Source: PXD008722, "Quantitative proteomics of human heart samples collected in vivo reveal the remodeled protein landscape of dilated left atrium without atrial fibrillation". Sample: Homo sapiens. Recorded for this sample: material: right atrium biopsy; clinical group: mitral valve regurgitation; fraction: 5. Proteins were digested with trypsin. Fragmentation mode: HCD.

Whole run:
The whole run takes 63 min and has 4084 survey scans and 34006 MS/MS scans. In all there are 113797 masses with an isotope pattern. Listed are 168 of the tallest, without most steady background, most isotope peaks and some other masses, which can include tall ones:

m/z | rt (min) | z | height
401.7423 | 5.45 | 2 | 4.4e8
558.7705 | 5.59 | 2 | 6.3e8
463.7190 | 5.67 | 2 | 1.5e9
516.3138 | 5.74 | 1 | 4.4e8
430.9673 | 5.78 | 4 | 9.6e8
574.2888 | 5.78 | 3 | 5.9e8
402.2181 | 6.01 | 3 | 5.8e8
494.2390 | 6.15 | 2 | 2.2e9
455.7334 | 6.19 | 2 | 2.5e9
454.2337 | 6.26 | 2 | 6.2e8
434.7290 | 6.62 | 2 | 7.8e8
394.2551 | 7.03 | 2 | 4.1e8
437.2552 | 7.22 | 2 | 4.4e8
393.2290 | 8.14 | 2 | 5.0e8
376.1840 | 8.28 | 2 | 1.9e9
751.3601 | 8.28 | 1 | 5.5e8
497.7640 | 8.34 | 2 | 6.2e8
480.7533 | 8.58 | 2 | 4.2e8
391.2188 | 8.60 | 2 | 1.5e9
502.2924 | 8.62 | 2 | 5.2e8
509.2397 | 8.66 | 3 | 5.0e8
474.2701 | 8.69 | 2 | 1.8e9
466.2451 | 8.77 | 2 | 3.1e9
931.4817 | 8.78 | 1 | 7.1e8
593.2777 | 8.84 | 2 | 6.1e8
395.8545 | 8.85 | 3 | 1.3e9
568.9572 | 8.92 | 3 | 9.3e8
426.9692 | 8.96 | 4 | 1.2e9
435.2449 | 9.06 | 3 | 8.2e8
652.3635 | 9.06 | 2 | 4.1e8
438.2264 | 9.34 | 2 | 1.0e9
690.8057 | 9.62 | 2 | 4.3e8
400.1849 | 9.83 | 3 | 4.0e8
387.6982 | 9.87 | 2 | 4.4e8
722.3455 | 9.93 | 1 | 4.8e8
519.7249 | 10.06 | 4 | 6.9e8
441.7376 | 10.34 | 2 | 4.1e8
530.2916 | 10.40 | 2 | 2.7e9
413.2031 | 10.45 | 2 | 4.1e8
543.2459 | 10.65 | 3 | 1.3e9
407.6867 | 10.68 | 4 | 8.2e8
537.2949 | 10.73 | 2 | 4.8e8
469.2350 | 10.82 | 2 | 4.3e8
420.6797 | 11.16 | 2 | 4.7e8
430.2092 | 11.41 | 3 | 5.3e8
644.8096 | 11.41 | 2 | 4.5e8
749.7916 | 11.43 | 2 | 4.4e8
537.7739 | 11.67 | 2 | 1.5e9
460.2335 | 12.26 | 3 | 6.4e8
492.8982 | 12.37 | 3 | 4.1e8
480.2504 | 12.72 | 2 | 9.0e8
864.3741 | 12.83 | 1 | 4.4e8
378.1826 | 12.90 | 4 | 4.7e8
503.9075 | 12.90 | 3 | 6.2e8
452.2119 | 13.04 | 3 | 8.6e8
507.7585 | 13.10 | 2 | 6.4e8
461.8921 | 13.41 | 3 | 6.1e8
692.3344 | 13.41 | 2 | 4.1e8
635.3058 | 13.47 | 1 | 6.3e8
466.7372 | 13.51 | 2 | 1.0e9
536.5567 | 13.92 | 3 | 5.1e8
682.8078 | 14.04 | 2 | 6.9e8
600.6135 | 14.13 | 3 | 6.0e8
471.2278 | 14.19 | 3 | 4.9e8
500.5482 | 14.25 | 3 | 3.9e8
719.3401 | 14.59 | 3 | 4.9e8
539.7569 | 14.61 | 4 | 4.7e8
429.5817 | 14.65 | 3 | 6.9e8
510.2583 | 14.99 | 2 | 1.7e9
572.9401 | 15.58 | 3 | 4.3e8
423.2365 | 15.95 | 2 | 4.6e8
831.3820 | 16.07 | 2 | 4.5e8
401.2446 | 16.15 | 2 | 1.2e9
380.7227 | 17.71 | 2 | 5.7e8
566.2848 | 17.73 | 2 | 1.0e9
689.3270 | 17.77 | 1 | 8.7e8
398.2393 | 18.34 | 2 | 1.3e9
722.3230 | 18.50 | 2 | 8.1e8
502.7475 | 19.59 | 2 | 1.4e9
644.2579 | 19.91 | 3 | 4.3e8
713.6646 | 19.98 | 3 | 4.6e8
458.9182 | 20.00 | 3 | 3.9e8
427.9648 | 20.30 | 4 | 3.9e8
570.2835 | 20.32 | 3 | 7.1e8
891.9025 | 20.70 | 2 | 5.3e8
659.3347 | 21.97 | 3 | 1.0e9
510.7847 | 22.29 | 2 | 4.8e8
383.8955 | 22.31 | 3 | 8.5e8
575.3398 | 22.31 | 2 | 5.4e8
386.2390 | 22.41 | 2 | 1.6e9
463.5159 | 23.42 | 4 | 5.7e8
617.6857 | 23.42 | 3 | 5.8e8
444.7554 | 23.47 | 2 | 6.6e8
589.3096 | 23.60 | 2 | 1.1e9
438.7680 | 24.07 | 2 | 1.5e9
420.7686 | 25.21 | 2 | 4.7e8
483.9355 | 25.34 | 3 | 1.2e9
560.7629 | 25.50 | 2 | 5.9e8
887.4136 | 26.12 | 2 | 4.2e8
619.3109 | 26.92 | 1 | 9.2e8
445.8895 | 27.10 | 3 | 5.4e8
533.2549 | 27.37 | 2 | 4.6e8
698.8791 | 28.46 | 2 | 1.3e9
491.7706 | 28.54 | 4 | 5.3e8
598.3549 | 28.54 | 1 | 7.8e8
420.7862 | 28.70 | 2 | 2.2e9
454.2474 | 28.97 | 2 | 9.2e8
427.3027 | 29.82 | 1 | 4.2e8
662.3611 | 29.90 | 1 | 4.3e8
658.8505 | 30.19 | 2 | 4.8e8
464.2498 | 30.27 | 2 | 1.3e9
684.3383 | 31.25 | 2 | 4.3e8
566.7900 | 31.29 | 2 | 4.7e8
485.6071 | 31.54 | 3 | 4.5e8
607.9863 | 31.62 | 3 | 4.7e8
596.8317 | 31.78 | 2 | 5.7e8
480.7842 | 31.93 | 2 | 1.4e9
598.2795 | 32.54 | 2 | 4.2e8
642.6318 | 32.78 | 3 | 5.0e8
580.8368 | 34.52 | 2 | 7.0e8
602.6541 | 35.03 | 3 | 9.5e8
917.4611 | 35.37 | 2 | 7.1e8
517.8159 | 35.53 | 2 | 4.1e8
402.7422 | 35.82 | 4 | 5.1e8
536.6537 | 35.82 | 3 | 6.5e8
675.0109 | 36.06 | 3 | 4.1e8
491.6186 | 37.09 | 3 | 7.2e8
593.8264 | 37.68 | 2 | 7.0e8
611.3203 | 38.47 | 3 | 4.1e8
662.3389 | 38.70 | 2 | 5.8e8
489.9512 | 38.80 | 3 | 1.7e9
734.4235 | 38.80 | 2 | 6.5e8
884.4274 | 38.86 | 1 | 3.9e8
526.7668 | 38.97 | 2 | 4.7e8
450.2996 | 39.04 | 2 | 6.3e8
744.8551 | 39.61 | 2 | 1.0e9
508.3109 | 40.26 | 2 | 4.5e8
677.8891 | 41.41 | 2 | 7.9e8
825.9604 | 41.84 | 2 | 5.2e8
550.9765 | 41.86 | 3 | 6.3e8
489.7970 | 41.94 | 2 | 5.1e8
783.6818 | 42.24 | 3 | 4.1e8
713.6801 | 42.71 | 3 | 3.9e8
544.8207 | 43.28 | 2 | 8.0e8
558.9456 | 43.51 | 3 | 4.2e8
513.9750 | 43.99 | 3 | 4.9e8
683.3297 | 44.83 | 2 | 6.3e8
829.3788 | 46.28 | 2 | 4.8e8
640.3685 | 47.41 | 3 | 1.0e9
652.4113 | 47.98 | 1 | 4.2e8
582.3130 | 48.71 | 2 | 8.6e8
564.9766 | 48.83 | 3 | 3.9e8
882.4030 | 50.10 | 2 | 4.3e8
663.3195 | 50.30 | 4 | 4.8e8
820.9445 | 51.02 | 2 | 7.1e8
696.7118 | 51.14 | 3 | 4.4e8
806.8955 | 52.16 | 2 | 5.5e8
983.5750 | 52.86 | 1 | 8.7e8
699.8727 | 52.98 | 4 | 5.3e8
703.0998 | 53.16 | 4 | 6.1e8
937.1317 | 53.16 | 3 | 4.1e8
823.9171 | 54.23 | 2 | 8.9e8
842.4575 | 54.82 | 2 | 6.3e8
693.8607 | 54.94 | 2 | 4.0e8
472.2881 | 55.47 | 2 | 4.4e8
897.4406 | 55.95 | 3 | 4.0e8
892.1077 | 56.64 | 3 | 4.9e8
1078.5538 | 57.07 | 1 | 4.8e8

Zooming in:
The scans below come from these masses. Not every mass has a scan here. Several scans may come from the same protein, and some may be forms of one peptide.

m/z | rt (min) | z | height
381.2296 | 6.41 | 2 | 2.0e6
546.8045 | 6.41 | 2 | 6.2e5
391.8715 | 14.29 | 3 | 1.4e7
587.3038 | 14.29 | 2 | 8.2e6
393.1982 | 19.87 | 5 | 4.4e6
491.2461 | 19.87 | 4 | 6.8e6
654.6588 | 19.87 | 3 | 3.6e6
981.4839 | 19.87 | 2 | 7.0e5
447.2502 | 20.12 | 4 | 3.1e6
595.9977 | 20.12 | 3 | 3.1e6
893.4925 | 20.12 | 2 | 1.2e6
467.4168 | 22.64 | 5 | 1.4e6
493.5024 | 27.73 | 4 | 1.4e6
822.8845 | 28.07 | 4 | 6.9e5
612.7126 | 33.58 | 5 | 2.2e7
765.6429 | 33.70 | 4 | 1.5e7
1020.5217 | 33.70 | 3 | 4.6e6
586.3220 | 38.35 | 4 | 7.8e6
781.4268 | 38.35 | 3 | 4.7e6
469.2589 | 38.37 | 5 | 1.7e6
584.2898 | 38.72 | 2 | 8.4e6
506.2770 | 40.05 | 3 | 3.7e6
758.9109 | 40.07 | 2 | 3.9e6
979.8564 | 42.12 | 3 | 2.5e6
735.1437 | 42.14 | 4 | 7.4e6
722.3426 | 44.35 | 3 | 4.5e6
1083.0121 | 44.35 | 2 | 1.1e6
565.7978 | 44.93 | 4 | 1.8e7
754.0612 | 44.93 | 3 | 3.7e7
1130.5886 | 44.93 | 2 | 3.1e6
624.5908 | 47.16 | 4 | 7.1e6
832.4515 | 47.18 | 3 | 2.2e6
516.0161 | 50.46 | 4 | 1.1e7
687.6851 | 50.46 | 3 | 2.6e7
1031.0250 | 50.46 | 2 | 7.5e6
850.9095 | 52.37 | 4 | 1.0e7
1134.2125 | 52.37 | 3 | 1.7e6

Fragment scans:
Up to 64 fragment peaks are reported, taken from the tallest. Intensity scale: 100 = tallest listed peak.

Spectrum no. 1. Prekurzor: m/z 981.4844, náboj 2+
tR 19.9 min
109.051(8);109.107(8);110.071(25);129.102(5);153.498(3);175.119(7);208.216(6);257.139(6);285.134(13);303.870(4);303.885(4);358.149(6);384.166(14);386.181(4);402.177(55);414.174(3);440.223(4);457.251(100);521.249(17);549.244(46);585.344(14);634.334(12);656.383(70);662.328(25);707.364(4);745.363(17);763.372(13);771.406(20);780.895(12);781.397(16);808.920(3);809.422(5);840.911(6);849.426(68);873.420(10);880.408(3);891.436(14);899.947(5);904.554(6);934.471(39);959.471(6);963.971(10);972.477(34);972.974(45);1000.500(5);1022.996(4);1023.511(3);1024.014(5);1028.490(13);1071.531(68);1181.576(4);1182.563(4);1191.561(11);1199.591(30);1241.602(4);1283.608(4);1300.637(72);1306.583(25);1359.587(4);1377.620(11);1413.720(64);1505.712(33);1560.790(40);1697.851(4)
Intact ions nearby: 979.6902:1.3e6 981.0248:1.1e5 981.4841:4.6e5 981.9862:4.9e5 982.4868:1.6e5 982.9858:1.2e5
Possible identities: {"YTHFLTQHYDAKPQGR": "secure"}
Fragment ions: y(1) +R = 175.119, y(4) +PQG = 457.251, y(5) +K = 585.344, y(6) +A = 656.383, y(7) +D = 771.406, y(8) +Y = 934.471, y(9) +H = 1071.531, y(10) +Q = 1199.591, y(11) +T = 1300.637, y(12) +L = 1413.720, y(12)++ = 707.364, y(13) +F = 1560.790, y(13)++ = 780.895, y(14) +H = 1697.851, y(14)++ = 849.426, y(15)++ +T = 899.947, b(3) +YTH = 402.177, b(4) +F = 549.244, b(5) +L = 662.328, b(6) +T = 763.372, b(7) +Q = 891.436, b(8) +H = 1028.490, b(9) +Y = 1191.561, b(10) +D = 1306.583, b(11) +A = 1377.620, b(12) +K = 1505.712, y(4)-NH3 = 440.223, y(10)-H2O = 1181.576, y(10)-NH3 = 1182.563, y(11)-NH3 = 1283.608, y(14)-NH3++ = 840.911, b(3)-H2O = 384.166, b(6)-H2O = 745.363, b(7)-H2O = 873.420, a(4) = 521.249, a(5) = 634.334, a(8) = 1000.500, p-H2O++ = 972.477, p-NH3++ = 972.974, internal-HF-CO = 257.139, internal-HF = 285.134, internal-THF = 386.181, imm. H = 110.071, y(13)++ M+1 = 781.397

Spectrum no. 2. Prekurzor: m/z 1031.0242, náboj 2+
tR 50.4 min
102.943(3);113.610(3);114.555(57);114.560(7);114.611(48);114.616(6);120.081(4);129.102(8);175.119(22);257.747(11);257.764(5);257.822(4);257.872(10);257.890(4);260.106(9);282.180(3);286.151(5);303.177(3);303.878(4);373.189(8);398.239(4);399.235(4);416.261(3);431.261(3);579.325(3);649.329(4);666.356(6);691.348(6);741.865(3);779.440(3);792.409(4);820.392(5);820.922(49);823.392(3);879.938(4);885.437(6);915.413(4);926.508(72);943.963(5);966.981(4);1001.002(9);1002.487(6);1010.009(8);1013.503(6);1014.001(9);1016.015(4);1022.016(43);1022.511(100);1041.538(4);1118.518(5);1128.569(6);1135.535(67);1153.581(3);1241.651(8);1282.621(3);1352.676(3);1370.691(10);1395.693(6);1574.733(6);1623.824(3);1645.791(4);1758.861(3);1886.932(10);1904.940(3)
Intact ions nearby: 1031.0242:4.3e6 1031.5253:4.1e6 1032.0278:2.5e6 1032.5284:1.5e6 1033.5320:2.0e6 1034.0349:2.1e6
Possible identities: {"KYEGGRELSDFISYLQR": "secure"}
Fragment ions: y(1) +R = 175.119, y(2) +Q = 303.177, y(3) +L = 416.261, y(4) +Y = 579.325, y(5) +S = 666.356, y(6) +I = 779.440, y(7) +F = 926.508, y(8) +D = 1041.538, y(9) +S = 1128.569, y(10) +L = 1241.651, y(11) +E = 1370.691, y(13)++ +GR = 792.409, y(14)++ +G = 820.922, y(15)++ +E = 885.437, y(16)++ +Y = 966.981, b(6) = 691.348, b(7) +E = 820.392, b(10) +LSD = 1135.535, b(11) +F = 1282.621, b(12) +I = 1395.693, b(13)++ +S = 741.865, b(14) +Y = 1645.791, b(14)++ = 823.392, b(15) +L = 1758.861, b(15)++ = 879.938, b(16) +Q = 1886.932, b(16)++ = 943.963, y(2)-NH3 = 286.151, y(3)-NH3 = 399.235, y(5)-NH3 = 649.329, y(11)-H2O = 1352.676, y(14)-NH3 = 1623.824, b(9)-H2O = 1002.487, b(10)-NH3 = 1118.518, p-H2O++ = 1022.016, p-NH3++ = 1022.511, imm. F = 120.081

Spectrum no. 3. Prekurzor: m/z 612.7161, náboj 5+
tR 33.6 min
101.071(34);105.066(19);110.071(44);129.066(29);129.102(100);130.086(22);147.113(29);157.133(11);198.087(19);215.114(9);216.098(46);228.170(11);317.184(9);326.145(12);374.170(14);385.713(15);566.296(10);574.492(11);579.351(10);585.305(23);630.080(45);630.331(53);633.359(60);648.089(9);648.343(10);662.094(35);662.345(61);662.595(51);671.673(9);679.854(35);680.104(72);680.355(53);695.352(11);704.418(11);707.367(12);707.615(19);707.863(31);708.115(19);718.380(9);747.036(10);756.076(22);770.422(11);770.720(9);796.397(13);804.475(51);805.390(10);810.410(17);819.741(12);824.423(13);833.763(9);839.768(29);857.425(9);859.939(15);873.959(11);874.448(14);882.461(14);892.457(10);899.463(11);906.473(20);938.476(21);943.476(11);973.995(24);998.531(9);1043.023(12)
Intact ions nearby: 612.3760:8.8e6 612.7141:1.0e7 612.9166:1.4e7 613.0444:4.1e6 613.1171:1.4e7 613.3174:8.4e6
Possible identities: {"GASQAGAPQGRVPEARPNSMVVEHPEFLK": "probable"}
Fragment ions: y(1) +K = 147.113, y(5) = 633.359, y(5)++ = 317.184, y(6) +H = 770.422, y(6)++ = 385.713, y(7) +E = 899.463, y(8) +V = 998.531, y(15)+++ = 585.305, y(22)+++ = 839.768, y(24)+++ +GA = 882.461, b(2) +GA = 129.066, b(3) +S = 216.098, y(1)-H2O = 129.102, y(1)-NH3 = 130.086, b(3)-H2O = 198.087, b(4)-H2O = 326.145, a(2) = 101.071, internal-PEF = 374.170, imm. H = 110.071

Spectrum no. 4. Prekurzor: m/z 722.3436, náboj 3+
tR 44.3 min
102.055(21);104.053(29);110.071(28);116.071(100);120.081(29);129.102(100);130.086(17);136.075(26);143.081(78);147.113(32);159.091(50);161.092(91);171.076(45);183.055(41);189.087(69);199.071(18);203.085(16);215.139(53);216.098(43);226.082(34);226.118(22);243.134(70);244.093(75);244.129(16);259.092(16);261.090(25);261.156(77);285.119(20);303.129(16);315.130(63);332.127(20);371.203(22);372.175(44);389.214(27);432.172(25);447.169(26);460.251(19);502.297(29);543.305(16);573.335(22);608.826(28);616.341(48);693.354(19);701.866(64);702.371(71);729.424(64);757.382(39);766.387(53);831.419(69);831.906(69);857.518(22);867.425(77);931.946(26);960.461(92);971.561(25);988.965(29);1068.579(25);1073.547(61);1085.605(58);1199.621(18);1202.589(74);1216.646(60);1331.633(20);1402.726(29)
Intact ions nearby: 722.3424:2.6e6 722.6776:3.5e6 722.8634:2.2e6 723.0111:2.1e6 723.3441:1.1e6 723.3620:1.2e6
Possible identities: {"STNEAMEWMNNKLNLQNK": "secure"}
Fragment ions: y(1) +K = 147.113, y(2) +N = 261.156, y(3) +Q = 389.214, y(4) +L = 502.297, y(5) +N = 616.341, y(6) +L = 729.424, y(7) +K = 857.518, y(8) +N = 971.561, y(9) +N = 1085.605, y(9)++ = 543.305, y(10) +M = 1216.646, y(10)++ = 608.826, y(11) +W = 1402.726, y(11)++ = 701.866, y(12)++ +E = 766.387, y(13)++ +M = 831.906, y(14)++ +A = 867.425, y(15)++ +E = 931.946, y(16)++ +N = 988.965, b(2) +ST = 189.087, b(3) +N = 303.129, b(4) +E = 432.172, y(1)-H2O = 129.102, y(1)-NH3 = 130.086, y(2)-NH3 = 244.129, y(3)-H2O = 371.203, y(9)-NH3 = 1068.579, y(10)-NH3 = 1199.621, y(11)-NH3++ = 693.354, y(12)-H2O++ = 757.382, b(2)-H2O = 171.076, b(3)-H2O = 285.119, a(2) = 161.092, internal-AM = 203.085, internal-TN = 216.098, internal-NE-H2O = 226.082, internal-NE = 244.093, internal-ME = 261.090, internal-NEA = 315.130, internal-EAM = 332.127, internal-MEW = 447.169, imm. E = 102.055, imm. M = 104.053, imm. W = 159.091, y(11)++ M+1 = 702.371

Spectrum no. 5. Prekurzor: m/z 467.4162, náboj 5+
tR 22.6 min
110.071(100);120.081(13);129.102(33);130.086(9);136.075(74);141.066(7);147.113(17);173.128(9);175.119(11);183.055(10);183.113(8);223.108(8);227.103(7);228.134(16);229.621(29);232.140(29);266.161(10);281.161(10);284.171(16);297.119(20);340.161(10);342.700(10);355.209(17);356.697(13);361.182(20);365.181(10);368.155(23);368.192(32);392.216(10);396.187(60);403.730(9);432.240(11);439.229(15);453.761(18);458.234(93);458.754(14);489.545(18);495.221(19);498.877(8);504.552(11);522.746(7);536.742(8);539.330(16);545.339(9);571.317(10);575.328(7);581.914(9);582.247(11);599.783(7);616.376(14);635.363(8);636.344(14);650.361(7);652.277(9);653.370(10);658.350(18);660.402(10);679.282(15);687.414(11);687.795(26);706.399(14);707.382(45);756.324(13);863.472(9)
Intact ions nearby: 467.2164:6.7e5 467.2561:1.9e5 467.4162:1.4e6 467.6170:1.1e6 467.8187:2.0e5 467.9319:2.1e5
Possible identities: {"KDDRDASFHC(cam)AAHYSLPEGR as its M+1 isotope": "secure"}
Fragment ions: y(1) +R = 175.119, y(2) +G = 232.140, y(3) +E = 361.182, y(4) +P = 458.234, y(4)++ = 229.621, y(5) +L = 571.317, y(6) +S = 658.350, b(9)++ = 536.742, b(11)++ +C(cam)A = 652.277, b(12)++ +A = 687.795, b(13)++ +H = 756.324, b(13)+++ = 504.552, b(2)-NH3 = 227.103, b(12)-NH3++ = 679.282, imm. H = 110.071, imm. F = 120.081, imm. Y = 136.075

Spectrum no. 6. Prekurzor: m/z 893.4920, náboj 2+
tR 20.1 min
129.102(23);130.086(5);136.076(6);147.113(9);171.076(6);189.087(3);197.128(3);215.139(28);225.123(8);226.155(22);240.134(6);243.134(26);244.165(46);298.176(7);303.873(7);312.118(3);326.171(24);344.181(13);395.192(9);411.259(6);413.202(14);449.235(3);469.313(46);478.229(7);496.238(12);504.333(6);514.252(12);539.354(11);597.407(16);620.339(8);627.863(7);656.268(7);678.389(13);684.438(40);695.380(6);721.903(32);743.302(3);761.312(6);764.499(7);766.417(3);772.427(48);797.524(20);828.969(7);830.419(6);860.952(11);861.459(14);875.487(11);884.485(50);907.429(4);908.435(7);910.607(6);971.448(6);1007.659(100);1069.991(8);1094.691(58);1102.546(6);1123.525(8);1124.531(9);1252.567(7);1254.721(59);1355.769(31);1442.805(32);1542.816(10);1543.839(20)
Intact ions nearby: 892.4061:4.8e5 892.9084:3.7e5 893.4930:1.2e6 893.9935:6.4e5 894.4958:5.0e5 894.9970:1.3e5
Possible identities: {"ELTSTC(cam)SPIISKPKPK": "secure"}
Fragment ions: y(1) +K = 147.113, y(2) +P = 244.165, y(4) +PK = 469.313, y(5) +K = 597.407, y(6) +S = 684.438, y(7) +I = 797.524, y(8) +I = 910.607, y(9) +P = 1007.659, y(9)++ = 504.333, y(10) +S = 1094.691, y(11) +C(cam) = 1254.721, y(11)++ = 627.863, y(12) +T = 1355.769, y(12)++ = 678.389, y(13) +S = 1442.805, y(13)++ = 721.903, y(14) +T = 1543.839, y(14)++ = 772.427, y(15)++ +L = 828.969, b(2) +EL = 243.134, b(3) +T = 344.181, b(10) = 1102.546, b(14) = 1542.816, y(1)-H2O = 129.102, y(1)-NH3 = 130.086, y(2)-H2O = 226.155, b(2)-H2O = 225.123, b(3)-H2O = 326.171, b(4)-H2O = 413.202, b(5)-H2O = 514.252, b(7)-H2O = 761.312, b(9)-H2O = 971.448, a(2) = 215.139, p-H2O++ = 884.485, internal-TS-H2O = 171.076, internal-TS = 189.087, internal-SPI = 298.176, internal-SPII = 411.259, internal-PIISK = 539.354

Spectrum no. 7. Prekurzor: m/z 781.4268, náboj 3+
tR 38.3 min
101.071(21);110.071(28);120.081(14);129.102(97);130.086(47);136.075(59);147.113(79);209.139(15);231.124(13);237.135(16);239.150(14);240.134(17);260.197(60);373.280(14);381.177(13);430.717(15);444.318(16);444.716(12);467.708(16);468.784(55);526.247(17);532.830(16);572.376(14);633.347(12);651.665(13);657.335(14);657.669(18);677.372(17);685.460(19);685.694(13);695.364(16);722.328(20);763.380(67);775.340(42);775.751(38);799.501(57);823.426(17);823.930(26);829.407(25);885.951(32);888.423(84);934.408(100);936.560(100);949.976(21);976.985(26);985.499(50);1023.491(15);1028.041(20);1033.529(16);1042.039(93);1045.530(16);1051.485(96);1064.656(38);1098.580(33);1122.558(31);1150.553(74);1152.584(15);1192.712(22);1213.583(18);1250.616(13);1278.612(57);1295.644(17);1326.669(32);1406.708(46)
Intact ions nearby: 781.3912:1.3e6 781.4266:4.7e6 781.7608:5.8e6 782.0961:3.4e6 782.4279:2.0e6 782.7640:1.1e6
Possible identities: {"SLREC(cam)ELYVQKHNIQALLK": "secure"}
Fragment ions: y(1) +K = 147.113, y(2) +L = 260.197, y(3) +L = 373.280, y(4) +A = 444.318, y(5) +Q = 572.376, y(6) +I = 685.460, y(7) +N = 799.501, y(8) +H = 936.560, y(8)++ = 468.784, y(9) +K = 1064.656, y(9)++ = 532.830, y(10) +Q = 1192.712, b(6) = 775.340, b(7) +L = 888.423, b(7)++ = 444.716, b(8) +Y = 1051.485, b(8)++ = 526.247, b(9) +V = 1150.553, b(10) +Q = 1278.612, b(11) +K = 1406.708, b(13)++ +HN = 829.407, b(14)++ +I = 885.951, b(15)++ +Q = 949.976, b(16)++ +A = 985.499, b(17)++ +L = 1042.039, b(18)++ +L = 1098.580, y(1)-H2O = 129.102, y(1)-NH3 = 130.086, b(12)-H2O++ = 763.380, b(16)-NH3++ = 976.985, b(17)-NH3++ = 1033.529, a(8) = 1023.491, a(9) = 1122.558, a(10) = 1250.616, p-NH3+++ = 775.751, imm. Q = 101.071, imm. H = 110.071, imm. Y = 136.075

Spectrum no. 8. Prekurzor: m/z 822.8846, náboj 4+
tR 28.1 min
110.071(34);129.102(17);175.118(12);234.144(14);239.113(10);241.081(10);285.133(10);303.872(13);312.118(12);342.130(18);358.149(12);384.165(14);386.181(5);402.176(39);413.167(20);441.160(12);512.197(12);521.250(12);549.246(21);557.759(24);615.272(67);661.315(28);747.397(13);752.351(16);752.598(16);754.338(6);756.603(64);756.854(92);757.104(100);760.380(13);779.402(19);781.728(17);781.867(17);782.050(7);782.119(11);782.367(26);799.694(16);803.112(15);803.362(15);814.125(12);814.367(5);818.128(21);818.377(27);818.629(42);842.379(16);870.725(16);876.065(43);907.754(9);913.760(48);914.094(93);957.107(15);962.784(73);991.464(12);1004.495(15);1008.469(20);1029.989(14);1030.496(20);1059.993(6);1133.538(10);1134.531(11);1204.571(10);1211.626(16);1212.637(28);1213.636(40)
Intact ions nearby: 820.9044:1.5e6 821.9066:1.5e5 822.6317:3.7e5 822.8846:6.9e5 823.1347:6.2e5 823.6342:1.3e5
Possible identities: {"YTHFLTQHYDAKPQGRDDRYC(cam)ESIMR as its M+1 isotope": "probable"}
Fragment ions: y(1) +R = 175.118, y(8)++ = 557.759, y(9)++ +D = 615.272, y(16)++ = 991.464, y(16)+++ = 661.315, y(19)+++ +HYD = 799.694, y(20)+++ +Q = 842.379, y(21)+++ +T = 876.065, y(22)+++ +L = 913.760, y(23)+++ +F = 962.784, y(24)+++ +H = 1008.469, y(24)++++ = 756.603, y(25)++++ +T = 781.867, b(3) +YTH = 402.176, b(4) +F = 549.246, b(17)++ = 1029.989, b(3)-H2O = 384.165, a(4) = 521.250, p-H2O++++ = 818.128, p-NH3++++ = 818.377, internal-THF = 386.181, imm. H = 110.071, y(24)++++ M+1 = 756.854, y(24)++++ M+2 = 757.104, y(25)++++ M+1 = 782.119, y(25)++++ M+2 = 782.367, p-NH3++++ M+1 = 818.629, y(22)+++ M+1 = 914.094, b(17)++ M+1 = 1030.496

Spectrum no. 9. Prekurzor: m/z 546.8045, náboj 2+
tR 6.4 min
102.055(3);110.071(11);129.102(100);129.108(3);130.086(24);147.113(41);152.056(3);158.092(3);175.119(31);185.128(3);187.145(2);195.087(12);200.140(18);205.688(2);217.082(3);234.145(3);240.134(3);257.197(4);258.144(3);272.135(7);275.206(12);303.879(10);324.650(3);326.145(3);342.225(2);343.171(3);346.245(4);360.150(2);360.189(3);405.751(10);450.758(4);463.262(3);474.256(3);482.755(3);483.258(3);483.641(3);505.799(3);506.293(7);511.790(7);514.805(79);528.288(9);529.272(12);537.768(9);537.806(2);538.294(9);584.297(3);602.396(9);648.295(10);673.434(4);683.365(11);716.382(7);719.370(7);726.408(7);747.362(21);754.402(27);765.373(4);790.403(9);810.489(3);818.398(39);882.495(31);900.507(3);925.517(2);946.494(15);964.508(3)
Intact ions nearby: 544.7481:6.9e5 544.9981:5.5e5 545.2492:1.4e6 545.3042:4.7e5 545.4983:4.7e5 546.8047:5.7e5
Possible identities: {"NRVM(ox)MVAKK": "favoured", "NRVMM(ox)VAKK": "outside chance"}
The peaks do not settle the modification site.
Fragment ions (top candidate): y(1) +K = 147.113, y(2) +K = 275.206, y(3) +A = 346.245, b(5) = 648.295, b(5)++ = 324.650, b(6) +V = 747.362, b(7) +A = 818.398, b(8) +K = 946.494, y(1)-H2O = 129.102, y(1)-NH3 = 130.086, y(2)-H2O = 257.197, b(5)-CH4SO = 584.297, b(6)-CH4SO = 683.365, b(7)-CH4SO = 754.402, b(8)-CH4SO = 882.495, a(3) = 342.225, a(6) = 719.370, a(7) = 790.403, p-CH4SO++ = 514.805, p-NH3++ = 538.294

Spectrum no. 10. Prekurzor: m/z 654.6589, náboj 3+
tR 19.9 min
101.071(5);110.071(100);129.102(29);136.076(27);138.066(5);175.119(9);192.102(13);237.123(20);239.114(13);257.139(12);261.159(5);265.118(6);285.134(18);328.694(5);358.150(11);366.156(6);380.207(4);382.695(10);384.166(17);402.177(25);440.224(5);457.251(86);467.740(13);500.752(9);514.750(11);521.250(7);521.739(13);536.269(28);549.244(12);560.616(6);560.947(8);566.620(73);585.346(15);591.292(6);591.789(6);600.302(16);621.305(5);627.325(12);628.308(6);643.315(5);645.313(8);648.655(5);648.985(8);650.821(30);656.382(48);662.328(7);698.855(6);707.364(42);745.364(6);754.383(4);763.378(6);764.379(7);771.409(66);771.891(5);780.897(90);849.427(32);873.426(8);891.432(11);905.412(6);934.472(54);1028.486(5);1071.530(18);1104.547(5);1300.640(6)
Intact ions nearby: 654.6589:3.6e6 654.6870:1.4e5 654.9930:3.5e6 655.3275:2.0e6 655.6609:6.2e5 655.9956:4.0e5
Same neutral mass as scan 1, at another charge and at about the same time. The peaks in common include that scan's y(6), y(7), y(8), y(9), y(11), y(12)++, y(13)++ and y(14)++.
Possible identities: {"YTHFLTQHYDAKPQGR": "secure"}
Fragment ions: y(1) +R = 175.119, y(4) +PQG = 457.251, y(5) +K = 585.346, y(6) +A = 656.382, y(6)++ = 328.694, y(7) +D = 771.409, y(8) +Y = 934.472, y(8)++ = 467.740, y(9) +H = 1071.530, y(9)++ = 536.269, y(10)++ +Q = 600.302, y(11) +T = 1300.640, y(11)++ = 650.821, y(12)++ +L = 707.364, y(13)++ +F = 780.897, y(14)++ +H = 849.427, y(14)+++ = 566.620, b(2) +YT = 265.118, b(3) +H = 402.177, b(4) +F = 549.244, b(5) +L = 662.328, b(6) +T = 763.378, b(7) +Q = 891.432, b(8) +H = 1028.486, b(8)++ = 514.750, y(4)-NH3 = 440.224, y(7)-NH3 = 754.383, y(10)-H2O++ = 591.292, y(10)-NH3++ = 591.789, y(12)-NH3++ = 698.855, y(13)-H2O++ = 771.891, b(3)-H2O = 384.166, b(6)-H2O = 745.364, b(7)-H2O = 873.426, a(2) = 237.123, a(4) = 521.250, p-H2O+++ = 648.655, p-NH3+++ = 648.985, internal-TH = 239.114, internal-HF-CO = 257.139, internal-FL = 261.159, internal-HF = 285.134, imm. Q = 101.071, imm. H = 110.071, imm. Y = 136.076

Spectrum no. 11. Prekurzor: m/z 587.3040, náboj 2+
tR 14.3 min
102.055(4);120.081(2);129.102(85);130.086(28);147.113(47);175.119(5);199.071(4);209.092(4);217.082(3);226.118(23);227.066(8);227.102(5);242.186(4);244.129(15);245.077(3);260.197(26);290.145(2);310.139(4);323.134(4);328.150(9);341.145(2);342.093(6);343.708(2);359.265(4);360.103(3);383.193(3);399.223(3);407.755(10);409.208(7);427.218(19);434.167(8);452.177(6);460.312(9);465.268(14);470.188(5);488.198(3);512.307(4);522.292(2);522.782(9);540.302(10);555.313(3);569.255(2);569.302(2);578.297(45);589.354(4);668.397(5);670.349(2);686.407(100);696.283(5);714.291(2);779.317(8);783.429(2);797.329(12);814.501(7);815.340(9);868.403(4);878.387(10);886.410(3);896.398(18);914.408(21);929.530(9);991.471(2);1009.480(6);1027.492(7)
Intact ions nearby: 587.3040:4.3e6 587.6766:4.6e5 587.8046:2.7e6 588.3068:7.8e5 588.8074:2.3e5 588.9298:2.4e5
Possible identities: {"EDDKPETVIK": "secure"}
Fragment ions: y(1) +K = 147.113, y(2) +I = 260.197, y(3) +V = 359.265, y(4) +T = 460.312, y(5) +E = 589.354, y(6) +P = 686.407, y(6)++ = 343.708, y(7) +K = 814.501, y(7)++ = 407.755, y(8) +D = 929.530, y(8)++ = 465.268, y(9)++ +D = 522.782, b(2) +ED = 245.077, b(3) +D = 360.103, b(4) +K = 488.198, b(6) +PE = 714.291, b(7) +T = 815.340, b(8) +V = 914.408, b(9) +I = 1027.492, y(1)-H2O = 129.102, y(1)-NH3 = 130.086, y(2)-H2O = 242.186, y(6)-H2O = 668.397, b(2)-H2O = 227.066, b(3)-H2O = 342.093, b(4)-H2O = 470.188, b(6)-H2O = 696.283, b(7)-H2O = 797.329, b(8)-H2O = 896.398, b(9)-H2O = 1009.480, a(1) = 102.055, a(2) = 217.082, a(8) = 886.410, p-H2O++ = 578.297, internal-PE-H2O = 209.092, internal-PE = 227.102, internal-DK = 244.129, internal-PET-H2O = 310.139, internal-PET = 328.150, internal-PETV = 427.218, internal-PETVI = 540.302

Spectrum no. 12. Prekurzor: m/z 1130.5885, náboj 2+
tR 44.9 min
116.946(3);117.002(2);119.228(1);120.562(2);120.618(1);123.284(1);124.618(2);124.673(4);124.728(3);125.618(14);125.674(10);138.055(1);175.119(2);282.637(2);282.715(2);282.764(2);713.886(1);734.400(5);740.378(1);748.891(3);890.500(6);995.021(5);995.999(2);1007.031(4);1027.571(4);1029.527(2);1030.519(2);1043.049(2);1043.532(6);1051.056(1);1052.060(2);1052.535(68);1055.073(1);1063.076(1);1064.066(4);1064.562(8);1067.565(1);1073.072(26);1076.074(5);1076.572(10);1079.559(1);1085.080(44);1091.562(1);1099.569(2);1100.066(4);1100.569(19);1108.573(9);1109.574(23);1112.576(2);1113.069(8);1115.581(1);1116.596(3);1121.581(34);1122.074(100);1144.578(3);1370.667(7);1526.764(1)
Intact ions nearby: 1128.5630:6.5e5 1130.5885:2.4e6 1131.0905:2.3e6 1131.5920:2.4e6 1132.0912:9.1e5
Possible identities: {"DSIVQLC(cam)TARPERPMAFLR": "probable"}
Fragment ions: y(1) +R = 175.119, y(6) = 734.400, y(7) +R = 890.500, y(9) +PE = 1116.596, y(18)++ = 1073.072, b(10) = 1144.578, b(12) +PE = 1370.667, b(13) +R = 1526.764, b(18)++ = 1043.532, y(9)-NH3 = 1099.569, y(12)-H2O++ = 713.886, y(18)-H2O++ = 1064.066, y(18)-NH3++ = 1064.562, p-H2O++ = 1121.581, p-NH3++ = 1122.074

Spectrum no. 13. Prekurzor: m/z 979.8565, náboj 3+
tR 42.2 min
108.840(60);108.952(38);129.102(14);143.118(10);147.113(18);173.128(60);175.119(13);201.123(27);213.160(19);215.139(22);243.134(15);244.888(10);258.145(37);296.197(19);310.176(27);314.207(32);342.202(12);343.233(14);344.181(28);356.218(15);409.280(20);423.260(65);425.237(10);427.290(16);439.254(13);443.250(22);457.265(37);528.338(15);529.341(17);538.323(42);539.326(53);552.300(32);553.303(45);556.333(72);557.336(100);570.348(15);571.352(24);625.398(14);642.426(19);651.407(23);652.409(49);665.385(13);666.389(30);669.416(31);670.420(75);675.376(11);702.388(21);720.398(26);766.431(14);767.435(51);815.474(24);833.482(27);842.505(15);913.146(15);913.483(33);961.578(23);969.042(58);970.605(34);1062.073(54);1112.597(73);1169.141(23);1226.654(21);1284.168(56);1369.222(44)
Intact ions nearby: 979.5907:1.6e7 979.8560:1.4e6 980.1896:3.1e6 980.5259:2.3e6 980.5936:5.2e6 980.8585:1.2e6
Possible identities: {"TVGIDDLTGEPLIQREDDKPETVIKR": "probable"}
Fragment ions: y(1) +R = 175.119, y(7) = 842.505, y(8) +K = 970.605, y(16)++ = 969.042, y(18)++ +GE = 1062.073, y(19)++ +T = 1112.597, y(20)++ +L = 1169.141, y(21)++ +D = 1226.654, y(22)++ +D = 1284.168, y(24)++ +GI = 1369.222, y(24)+++ = 913.146, b(2) +TV = 201.123, b(3) +G = 258.145, a(2) = 173.128, internal-TVI-H2O = 296.197, internal-TVI = 314.207, internal-ETVI = 443.250, y(24)+++ M+1 = 913.483

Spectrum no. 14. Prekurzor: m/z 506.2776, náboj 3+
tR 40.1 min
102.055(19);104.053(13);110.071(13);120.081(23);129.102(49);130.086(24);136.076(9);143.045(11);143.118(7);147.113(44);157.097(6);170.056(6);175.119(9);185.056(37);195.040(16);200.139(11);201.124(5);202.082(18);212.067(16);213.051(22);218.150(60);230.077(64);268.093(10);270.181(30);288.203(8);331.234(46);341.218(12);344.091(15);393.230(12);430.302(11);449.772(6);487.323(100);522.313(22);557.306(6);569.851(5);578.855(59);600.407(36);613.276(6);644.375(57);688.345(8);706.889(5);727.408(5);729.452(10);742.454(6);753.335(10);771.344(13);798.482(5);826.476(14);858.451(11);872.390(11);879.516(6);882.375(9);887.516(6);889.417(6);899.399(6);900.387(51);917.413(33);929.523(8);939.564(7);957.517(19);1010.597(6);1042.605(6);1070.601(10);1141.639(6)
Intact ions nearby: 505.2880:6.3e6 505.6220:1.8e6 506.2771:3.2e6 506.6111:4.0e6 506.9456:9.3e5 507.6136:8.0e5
Possible identities: {"DNMLRGTEIGVLAK": "secure"}
Fragment ions: y(1) +K = 147.113, y(2) +A = 218.150, y(3) +L = 331.234, y(4) +V = 430.302, y(5) +G = 487.323, y(6) +I = 600.407, y(7) +E = 729.452, y(9) +GT = 887.516, y(10)++ +R = 522.313, y(11)++ +L = 578.855, y(12)++ +M = 644.375, b(2) +DN = 230.077, b(8) = 917.413, y(1)-H2O = 129.102, y(1)-NH3 = 130.086, y(2)-H2O = 200.139, y(2)-NH3 = 201.124, y(11)-H2O++ = 569.851, b(2)-H2O = 212.067, b(2)-NH3 = 213.051, b(3)-NH3 = 344.091, b(5)-NH3 = 613.276, b(7)-NH3 = 771.344, b(8)-H2O = 899.399, b(8)-NH3 = 900.387, a(2) = 202.082, a(8) = 889.417, internal-GV = 157.097, internal-IGV = 270.181, internal-GVLA = 341.218, imm. E = 102.055, imm. M = 104.053

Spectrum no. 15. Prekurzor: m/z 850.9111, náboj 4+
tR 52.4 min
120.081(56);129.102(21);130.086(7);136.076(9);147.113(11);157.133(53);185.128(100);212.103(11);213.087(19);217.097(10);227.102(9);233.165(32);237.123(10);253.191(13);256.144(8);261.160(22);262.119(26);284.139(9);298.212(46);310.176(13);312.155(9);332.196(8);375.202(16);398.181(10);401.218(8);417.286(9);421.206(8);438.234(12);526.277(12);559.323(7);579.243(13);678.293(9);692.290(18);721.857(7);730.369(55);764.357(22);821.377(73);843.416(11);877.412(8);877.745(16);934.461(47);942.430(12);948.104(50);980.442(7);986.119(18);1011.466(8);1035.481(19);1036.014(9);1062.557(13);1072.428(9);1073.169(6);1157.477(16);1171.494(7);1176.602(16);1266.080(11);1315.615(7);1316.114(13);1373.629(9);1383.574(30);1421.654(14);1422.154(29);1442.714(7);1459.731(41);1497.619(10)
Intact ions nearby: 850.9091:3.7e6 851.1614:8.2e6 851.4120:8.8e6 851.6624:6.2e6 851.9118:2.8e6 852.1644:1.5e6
Possible identities: {"LALFNPDVC(cam)WDRNNPEPWNKLGPNDQYK": "secure"}
Fragment ions: y(1) +K = 147.113, y(2) +Y = 310.176, y(3) +Q = 438.234, y(6) +PND = 764.357, y(7) +G = 821.377, y(8) +L = 934.461, y(9) +K = 1062.557, y(10) +N = 1176.602, y(12) +PW = 1459.731, y(12)++ = 730.369, y(14)++ +PE = 843.416, y(20)++ = 1266.080, y(21)++ +V = 1315.615, y(21)+++ = 877.412, y(23)++ +PD = 1421.654, y(23)+++ = 948.104, y(24)+++ +N = 986.119, b(2) +LA = 185.128, b(3) +L = 298.212, b(5) +FN = 559.323, y(1)-H2O = 129.102, y(1)-NH3 = 130.086, y(3)-NH3 = 421.206, y(12)-NH3 = 1442.714, y(12)-NH3++ = 721.857, b(17)-NH3++ = 1011.466, a(2) = 157.133, internal-NP = 212.103, internal-PD = 213.087, internal-PE = 227.102, internal-LF-CO = 233.165, internal-PW-CO = 256.144, internal-LF = 261.160, internal-FN = 262.119, internal-PW = 284.139, internal-PDV = 312.155, internal-ALF = 332.196, internal-LFN = 375.202, internal-PWN = 398.181, internal-PWNK = 526.277, imm. F = 120.081, imm. Y = 136.076, y(21)+++ M+1 = 877.745, y(21)++ M+1 = 1316.114, y(23)++ M+1 = 1422.154

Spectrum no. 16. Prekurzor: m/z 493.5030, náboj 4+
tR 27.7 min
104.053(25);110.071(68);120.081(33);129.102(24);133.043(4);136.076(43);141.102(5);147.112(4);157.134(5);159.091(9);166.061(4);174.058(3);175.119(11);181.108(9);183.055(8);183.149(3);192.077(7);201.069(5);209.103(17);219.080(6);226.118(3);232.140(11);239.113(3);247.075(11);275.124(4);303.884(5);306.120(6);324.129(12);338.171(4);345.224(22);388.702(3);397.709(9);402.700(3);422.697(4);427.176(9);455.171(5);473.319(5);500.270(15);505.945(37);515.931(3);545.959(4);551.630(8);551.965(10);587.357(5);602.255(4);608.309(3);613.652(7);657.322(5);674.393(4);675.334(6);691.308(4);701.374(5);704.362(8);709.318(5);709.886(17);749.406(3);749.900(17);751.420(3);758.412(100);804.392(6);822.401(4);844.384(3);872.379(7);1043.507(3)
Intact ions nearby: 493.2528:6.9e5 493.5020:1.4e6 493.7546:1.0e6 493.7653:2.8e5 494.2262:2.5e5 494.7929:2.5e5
Possible identities: {"MDAHPPRLFAC(cam)SNKIGR as its M+1 isotope": "secure"}
Fragment ions: y(1) +R = 175.119, y(2) +G = 232.140, y(3) +I = 345.224, y(4) +K = 473.319, y(5) +N = 587.357, y(6) +S = 674.393, y(12)++ = 709.886, y(13)++ +P = 758.412, y(13)+++ = 505.945, y(14)+++ +H = 551.630, y(16)+++ +DA = 613.652, b(2) +MD = 247.075, b(4) +AH = 455.171, y(12)-NH3++ = 701.374, y(13)-H2O++ = 749.406, y(13)-NH3++ = 749.900, a(2) = 219.080, a(4) = 427.176, internal-AH-CO = 181.108, internal-AH = 209.103, internal-DAH = 324.129, imm. M = 104.053, imm. H = 110.071, imm. F = 120.081, imm. C(cam) = 133.043, y(14)+++ M+1 = 551.965

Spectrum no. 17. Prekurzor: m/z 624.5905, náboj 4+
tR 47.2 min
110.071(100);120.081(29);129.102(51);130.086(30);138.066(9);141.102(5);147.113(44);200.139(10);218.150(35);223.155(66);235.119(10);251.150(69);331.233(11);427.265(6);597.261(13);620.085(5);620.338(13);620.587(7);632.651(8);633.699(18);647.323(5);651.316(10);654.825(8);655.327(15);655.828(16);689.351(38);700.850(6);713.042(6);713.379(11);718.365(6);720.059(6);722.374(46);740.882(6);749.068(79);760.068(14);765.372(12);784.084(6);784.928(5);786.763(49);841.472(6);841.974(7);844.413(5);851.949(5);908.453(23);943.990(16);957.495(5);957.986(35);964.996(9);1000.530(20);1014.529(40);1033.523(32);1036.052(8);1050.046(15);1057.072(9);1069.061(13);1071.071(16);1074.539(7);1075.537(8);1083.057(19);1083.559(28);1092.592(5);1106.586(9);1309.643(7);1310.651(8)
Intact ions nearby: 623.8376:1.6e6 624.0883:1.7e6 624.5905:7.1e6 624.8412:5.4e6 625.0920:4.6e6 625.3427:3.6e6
Against scan 14, this peptide measures about 978.52 Da heavier. Shared peaks include scan 14's y(1), y(2) and y(3).
Possible identities: {"HLSSGDLLRDNMLRGTEIGVLAK": "probable"}
Fragment ions: y(1) +K = 147.113, y(2) +A = 218.150, y(3) +L = 331.233, y(17)+++ = 633.699, y(20)+++ +SGD = 720.059, y(21)+++ +S = 749.068, y(22)+++ +L = 786.763, b(2) +HL = 251.150, b(6) = 597.261, b(17)+++ = 632.651, b(19)++ +IG = 1033.523, b(19)+++ = 689.351, b(20)++ +V = 1083.057, b(20)+++ = 722.374, b(21)+++ +L = 760.068, y(1)-H2O = 129.102, y(1)-NH3 = 130.086, y(2)-H2O = 200.139, y(20)-NH3++ = 1071.071, b(20)-NH3++ = 1074.539, a(2) = 223.155, p-H2O++++ = 620.085, p-NH3++++ = 620.338, imm. H = 110.071, p-NH3++++ M+1 = 620.587, b(20)++ M+1 = 1083.559

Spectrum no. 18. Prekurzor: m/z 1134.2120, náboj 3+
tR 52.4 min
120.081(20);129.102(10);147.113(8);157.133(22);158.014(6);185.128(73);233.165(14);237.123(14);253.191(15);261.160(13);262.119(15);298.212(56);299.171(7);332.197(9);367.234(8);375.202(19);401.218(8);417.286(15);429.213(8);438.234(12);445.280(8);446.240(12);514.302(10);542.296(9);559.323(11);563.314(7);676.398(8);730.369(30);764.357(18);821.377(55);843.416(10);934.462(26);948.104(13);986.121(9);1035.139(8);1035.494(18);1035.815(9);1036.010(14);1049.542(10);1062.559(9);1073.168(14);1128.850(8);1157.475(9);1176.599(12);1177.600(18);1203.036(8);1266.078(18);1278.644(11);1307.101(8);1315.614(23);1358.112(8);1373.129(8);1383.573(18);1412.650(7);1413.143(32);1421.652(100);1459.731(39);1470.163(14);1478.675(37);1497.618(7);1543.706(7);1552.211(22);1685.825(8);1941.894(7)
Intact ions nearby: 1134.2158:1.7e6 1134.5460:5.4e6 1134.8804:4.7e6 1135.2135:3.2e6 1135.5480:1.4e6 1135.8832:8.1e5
The same neutral mass as scan 15, in a different charge state and at about the same time. Shared peaks include scan 15's y(9), y(10), y(12), y(12)++, y(14)++, y(20)++, y(21)++ and y(23)++.
Possible identities: {"LALFNPDVC(cam)WDRNNPEPWNKLGPNDQYK": "secure"}
Fragment ions: y(1) +K = 147.113, y(3) +QY = 438.234, y(6) +PND = 764.357, y(7) +G = 821.377, y(8) +L = 934.462, y(9) +K = 1062.559, y(10) +N = 1176.599, y(12) +PW = 1459.731, y(12)++ = 730.369, y(14) +PE = 1685.825, y(14)++ = 843.416, y(20)++ = 1266.078, y(21)++ +V = 1315.614, y(22)++ +D = 1373.129, y(23)++ +P = 1421.652, y(24)++ +N = 1478.675, y(25)++ +F = 1552.211, y(25)+++ = 1035.139, b(2) +LA = 185.128, b(3) +L = 298.212, b(4) +F = 445.280, b(5) +N = 559.323, b(16) = 1941.894, y(1)-H2O = 129.102, y(21)-NH3++ = 1307.101, y(23)-H2O++ = 1412.650, y(23)-NH3++ = 1413.143, y(24)-NH3++ = 1470.163, y(25)-NH3++ = 1543.706, b(5)-NH3 = 542.296, a(2) = 157.133, a(4) = 417.286, internal-LF-CO = 233.165, internal-LF = 261.160, internal-FN = 262.119, internal-ALF = 332.197, internal-LFN = 375.202, internal-ALFN = 446.240, imm. F = 120.081

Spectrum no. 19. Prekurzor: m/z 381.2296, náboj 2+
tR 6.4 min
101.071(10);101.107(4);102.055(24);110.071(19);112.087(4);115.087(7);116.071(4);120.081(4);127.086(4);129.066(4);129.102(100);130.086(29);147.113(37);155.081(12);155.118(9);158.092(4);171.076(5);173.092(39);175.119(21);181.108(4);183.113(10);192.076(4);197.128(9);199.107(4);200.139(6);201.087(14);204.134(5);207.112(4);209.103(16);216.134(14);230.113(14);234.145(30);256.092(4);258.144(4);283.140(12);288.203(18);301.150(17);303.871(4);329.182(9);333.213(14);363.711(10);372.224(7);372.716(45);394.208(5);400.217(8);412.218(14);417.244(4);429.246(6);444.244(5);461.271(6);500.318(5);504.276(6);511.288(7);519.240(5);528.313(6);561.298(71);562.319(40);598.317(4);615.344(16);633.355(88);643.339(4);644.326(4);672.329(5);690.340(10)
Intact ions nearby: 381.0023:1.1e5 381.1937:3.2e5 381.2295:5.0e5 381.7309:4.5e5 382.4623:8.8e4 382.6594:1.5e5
Possible identities: {"KATQVSK": "secure"}
Fragment ions: y(1) +K = 147.113, y(2) +S = 234.145, y(3) +V = 333.213, y(4) +Q = 461.271, y(5) +T = 562.319, y(6) +A = 633.355, b(2) +KA = 200.139, b(4) +TQ = 429.246, b(5) +V = 528.313, b(6) +S = 615.344, y(1)-H2O = 129.102, y(1)-NH3 = 130.086, y(2)-H2O = 216.134, y(4)-NH3 = 444.244, b(2)-NH3 = 183.113, b(4)-NH3 = 412.218, b(5)-NH3 = 511.288, b(6)-NH3 = 598.317, a(1) = 101.107, a(5) = 500.318, p-H2O++ = 372.224, p-NH3++ = 372.716, internal-AT-H2O = 155.081, internal-AT = 173.092, internal-TQ = 230.113, internal-ATQ-H2O = 283.140, internal-ATQ = 301.150, internal-TQV = 329.182, internal-ATQV = 400.217, imm. Q = 101.071

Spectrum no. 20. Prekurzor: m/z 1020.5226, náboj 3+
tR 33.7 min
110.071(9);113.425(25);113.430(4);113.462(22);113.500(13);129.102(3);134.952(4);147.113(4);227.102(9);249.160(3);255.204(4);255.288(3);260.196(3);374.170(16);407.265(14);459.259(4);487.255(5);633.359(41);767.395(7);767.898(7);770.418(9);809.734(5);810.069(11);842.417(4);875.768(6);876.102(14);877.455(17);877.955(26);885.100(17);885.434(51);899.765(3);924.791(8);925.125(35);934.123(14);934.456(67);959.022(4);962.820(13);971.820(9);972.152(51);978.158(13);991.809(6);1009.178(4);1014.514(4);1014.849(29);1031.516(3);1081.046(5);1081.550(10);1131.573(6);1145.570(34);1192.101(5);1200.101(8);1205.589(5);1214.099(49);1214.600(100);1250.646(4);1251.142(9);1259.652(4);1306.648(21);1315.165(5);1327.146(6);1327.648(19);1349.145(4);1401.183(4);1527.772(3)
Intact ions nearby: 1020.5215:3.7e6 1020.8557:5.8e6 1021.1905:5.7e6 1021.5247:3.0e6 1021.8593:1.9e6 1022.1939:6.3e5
Same neutral mass as scan 3, in a different charge state and at about the same time. Shared peaks include scan 3's y(1), y(5) and y(6).
Possible identities: {"GASQAGAPQGRVPEARPNSMVVEHPEFLK": "probable"}
Fragment ions: y(1) +K = 147.113, y(2) +L = 260.196, y(3) +F = 407.265, y(5) +PE = 633.359, y(6) +H = 770.418, y(15)++ = 877.455, b(14) = 1306.648, b(16)++ +AR = 767.395, b(21)++ = 1031.516, b(22)++ +V = 1081.046, b(23)++ +E = 1145.570, b(24)++ +H = 1214.099, b(26)++ +PE = 1327.146, y(1)-H2O = 129.102, y(22)-NH3++ = 1250.646, b(24)-NH3++ = 1205.589, p-H2O+++ = 1014.514, p-NH3+++ = 1014.849, internal-PEF = 374.170, internal-PEFL = 487.255, imm. H = 110.071, b(16)++ M+1 = 767.898, y(15)++ M+1 = 877.955, b(22)++ M+1 = 1081.550, b(24)++ M+1 = 1214.600, y(22)-NH3++ M+1 = 1251.142, b(26)++ M+1 = 1327.648

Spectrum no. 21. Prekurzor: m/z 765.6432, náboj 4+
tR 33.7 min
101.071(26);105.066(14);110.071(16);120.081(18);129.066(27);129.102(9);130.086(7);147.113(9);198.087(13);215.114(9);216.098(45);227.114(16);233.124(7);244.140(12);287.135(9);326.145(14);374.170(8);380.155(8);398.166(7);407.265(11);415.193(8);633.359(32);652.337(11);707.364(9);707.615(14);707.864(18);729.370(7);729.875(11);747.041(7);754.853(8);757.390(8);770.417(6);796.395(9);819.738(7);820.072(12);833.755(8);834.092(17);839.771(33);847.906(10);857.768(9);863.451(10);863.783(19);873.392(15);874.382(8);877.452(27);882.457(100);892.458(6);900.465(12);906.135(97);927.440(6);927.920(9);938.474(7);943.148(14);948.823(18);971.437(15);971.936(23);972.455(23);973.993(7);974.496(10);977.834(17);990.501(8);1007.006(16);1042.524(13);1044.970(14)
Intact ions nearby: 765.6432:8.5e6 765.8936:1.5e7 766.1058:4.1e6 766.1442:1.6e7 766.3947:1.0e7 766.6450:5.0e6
The same neutral mass as scan 3, at another charge and at about the same time. Recurring here: that scan's b(2), b(3), y(1), y(5), y(6), y(22)+++ and y(24)+++.
Possible identities: {"GASQAGAPQGRVPEARPNSMVVEHPEFLK": "probable"}
Fragment ions: y(1) +K = 147.113, y(3) +FL = 407.265, y(5) +PE = 633.359, y(6) +H = 770.417, y(15)++ = 877.452, y(17)++ +PE = 990.501, y(22)+++ = 839.771, y(23)+++ +A = 863.451, y(24)+++ +G = 882.457, y(25)+++ +A = 906.135, y(26)+++ +Q = 948.823, y(27)+++ +S = 977.834, b(2) +GA = 129.066, b(3) +S = 216.098, b(5) +QA = 415.193, y(1)-H2O = 129.102, y(1)-NH3 = 130.086, b(3)-H2O = 198.087, b(4)-H2O = 326.145, b(5)-NH3 = 398.166, a(2) = 101.071, internal-ASQ = 287.135, internal-PEF = 374.170, imm. H = 110.071, imm. F = 120.081, y(23)+++ M+1 = 863.783

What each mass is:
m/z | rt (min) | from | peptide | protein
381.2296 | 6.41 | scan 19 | KATQVSK | GSN
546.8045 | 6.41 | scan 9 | NRVM(ox)MVAKK (site uncertain) | PDIA3
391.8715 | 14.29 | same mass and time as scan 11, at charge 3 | EDDKPETVIK | AK3
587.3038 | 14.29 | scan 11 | EDDKPETVIK | AK3
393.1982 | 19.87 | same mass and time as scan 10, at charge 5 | YTHFLTQHYDAKPQGR | ANG
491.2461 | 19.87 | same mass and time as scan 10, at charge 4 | YTHFLTQHYDAKPQGR | ANG
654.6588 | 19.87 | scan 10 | YTHFLTQHYDAKPQGR | ANG
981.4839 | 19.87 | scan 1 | YTHFLTQHYDAKPQGR | ANG
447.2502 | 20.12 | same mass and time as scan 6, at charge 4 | ELTSTC(cam)SPIISKPKPK | HSPA4
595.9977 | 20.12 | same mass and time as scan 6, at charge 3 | ELTSTC(cam)SPIISKPKPK | HSPA4
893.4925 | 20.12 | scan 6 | ELTSTC(cam)SPIISKPKPK | HSPA4
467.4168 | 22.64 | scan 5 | KDDRDASFHC(cam)AAHYSLPEGR as its M+1 isotope | BCAM
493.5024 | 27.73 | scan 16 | MDAHPPRLFAC(cam)SNKIGR as its M+1 isotope | GSN
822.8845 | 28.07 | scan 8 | YTHFLTQHYDAKPQGRDDRYC(cam)ESIMR as its M+1 isotope | ANG
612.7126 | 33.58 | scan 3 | GASQAGAPQGRVPEARPNSMVVEHPEFLK | GSN
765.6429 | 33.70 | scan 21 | GASQAGAPQGRVPEARPNSMVVEHPEFLK | GSN
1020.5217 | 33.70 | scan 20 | GASQAGAPQGRVPEARPNSMVVEHPEFLK | GSN
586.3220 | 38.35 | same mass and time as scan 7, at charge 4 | SLREC(cam)ELYVQKHNIQALLK | PRKAR1A
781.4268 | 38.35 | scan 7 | SLREC(cam)ELYVQKHNIQALLK | PRKAR1A
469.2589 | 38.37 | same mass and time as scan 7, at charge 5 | SLREC(cam)ELYVQKHNIQALLK | PRKAR1A
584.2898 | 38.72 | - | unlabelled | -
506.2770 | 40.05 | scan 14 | DNMLRGTEIGVLAK | AK3
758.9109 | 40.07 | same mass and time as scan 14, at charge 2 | DNMLRGTEIGVLAK | AK3
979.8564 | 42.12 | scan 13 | TVGIDDLTGEPLIQREDDKPETVIKR | AK3
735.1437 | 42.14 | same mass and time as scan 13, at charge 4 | TVGIDDLTGEPLIQREDDKPETVIKR | AK3
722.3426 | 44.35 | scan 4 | STNEAMEWMNNKLNLQNK | HSPA4
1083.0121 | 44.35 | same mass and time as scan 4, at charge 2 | STNEAMEWMNNKLNLQNK | HSPA4
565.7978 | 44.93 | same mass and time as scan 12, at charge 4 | DSIVQLC(cam)TARPERPMAFLR | PRKAR1A
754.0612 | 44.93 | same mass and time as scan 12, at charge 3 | DSIVQLC(cam)TARPERPMAFLR | PRKAR1A
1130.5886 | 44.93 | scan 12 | DSIVQLC(cam)TARPERPMAFLR | PRKAR1A
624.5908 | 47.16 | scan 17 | HLSSGDLLRDNMLRGTEIGVLAK | AK3
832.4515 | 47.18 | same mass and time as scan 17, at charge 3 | HLSSGDLLRDNMLRGTEIGVLAK | AK3
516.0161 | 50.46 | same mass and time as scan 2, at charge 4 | KYEGGRELSDFISYLQR | PDIA3
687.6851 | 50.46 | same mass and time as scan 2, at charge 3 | KYEGGRELSDFISYLQR | PDIA3
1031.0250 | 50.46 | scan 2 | KYEGGRELSDFISYLQR | PDIA3
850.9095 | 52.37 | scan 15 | LALFNPDVC(cam)WDRNNPEPWNKLGPNDQYK | NDUFA4
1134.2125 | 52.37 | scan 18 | LALFNPDVC(cam)WDRNNPEPWNKLGPNDQYK | NDUFA4

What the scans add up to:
- Scans 1, 8 and 10: 2 peptides of Angiogenin (ANG, P03950). These scans cover residues 30-55 of its 147 residues.
- Scans 2 and 9: 2 peptides of Protein disulfide-isomerase A3 (PDIA3, P30101). These scans cover residues 281-289 and 466-482 of its 505 residues.
- Scans 3, 16, 19, 20 and 21: 3 peptides of Gelsolin (GSN, P06396). These scans cover residues 33-61, 239-245 and 662-678 of its 782 residues.
- Scans 4 and 6: 2 peptides of Heat shock 70 kDa protein 4 (HSPA4, P34932). These scans cover residues 737-754 and 774-789 of its 840 residues.
- Scans 7 and 12: 2 peptides of cAMP-dependent protein kinase type I-alpha regulatory subunit (PRKAR1A, P10644). These scans cover residues 14-51 of its 381 residues.
- Scans 11, 13, 14 and 17: 4 peptides of GTP:AMP phosphotransferase AK3, mitochondrial (AK3, Q9UIJ7). These scans cover residues 35-57 and 147-172 of its 227 residues.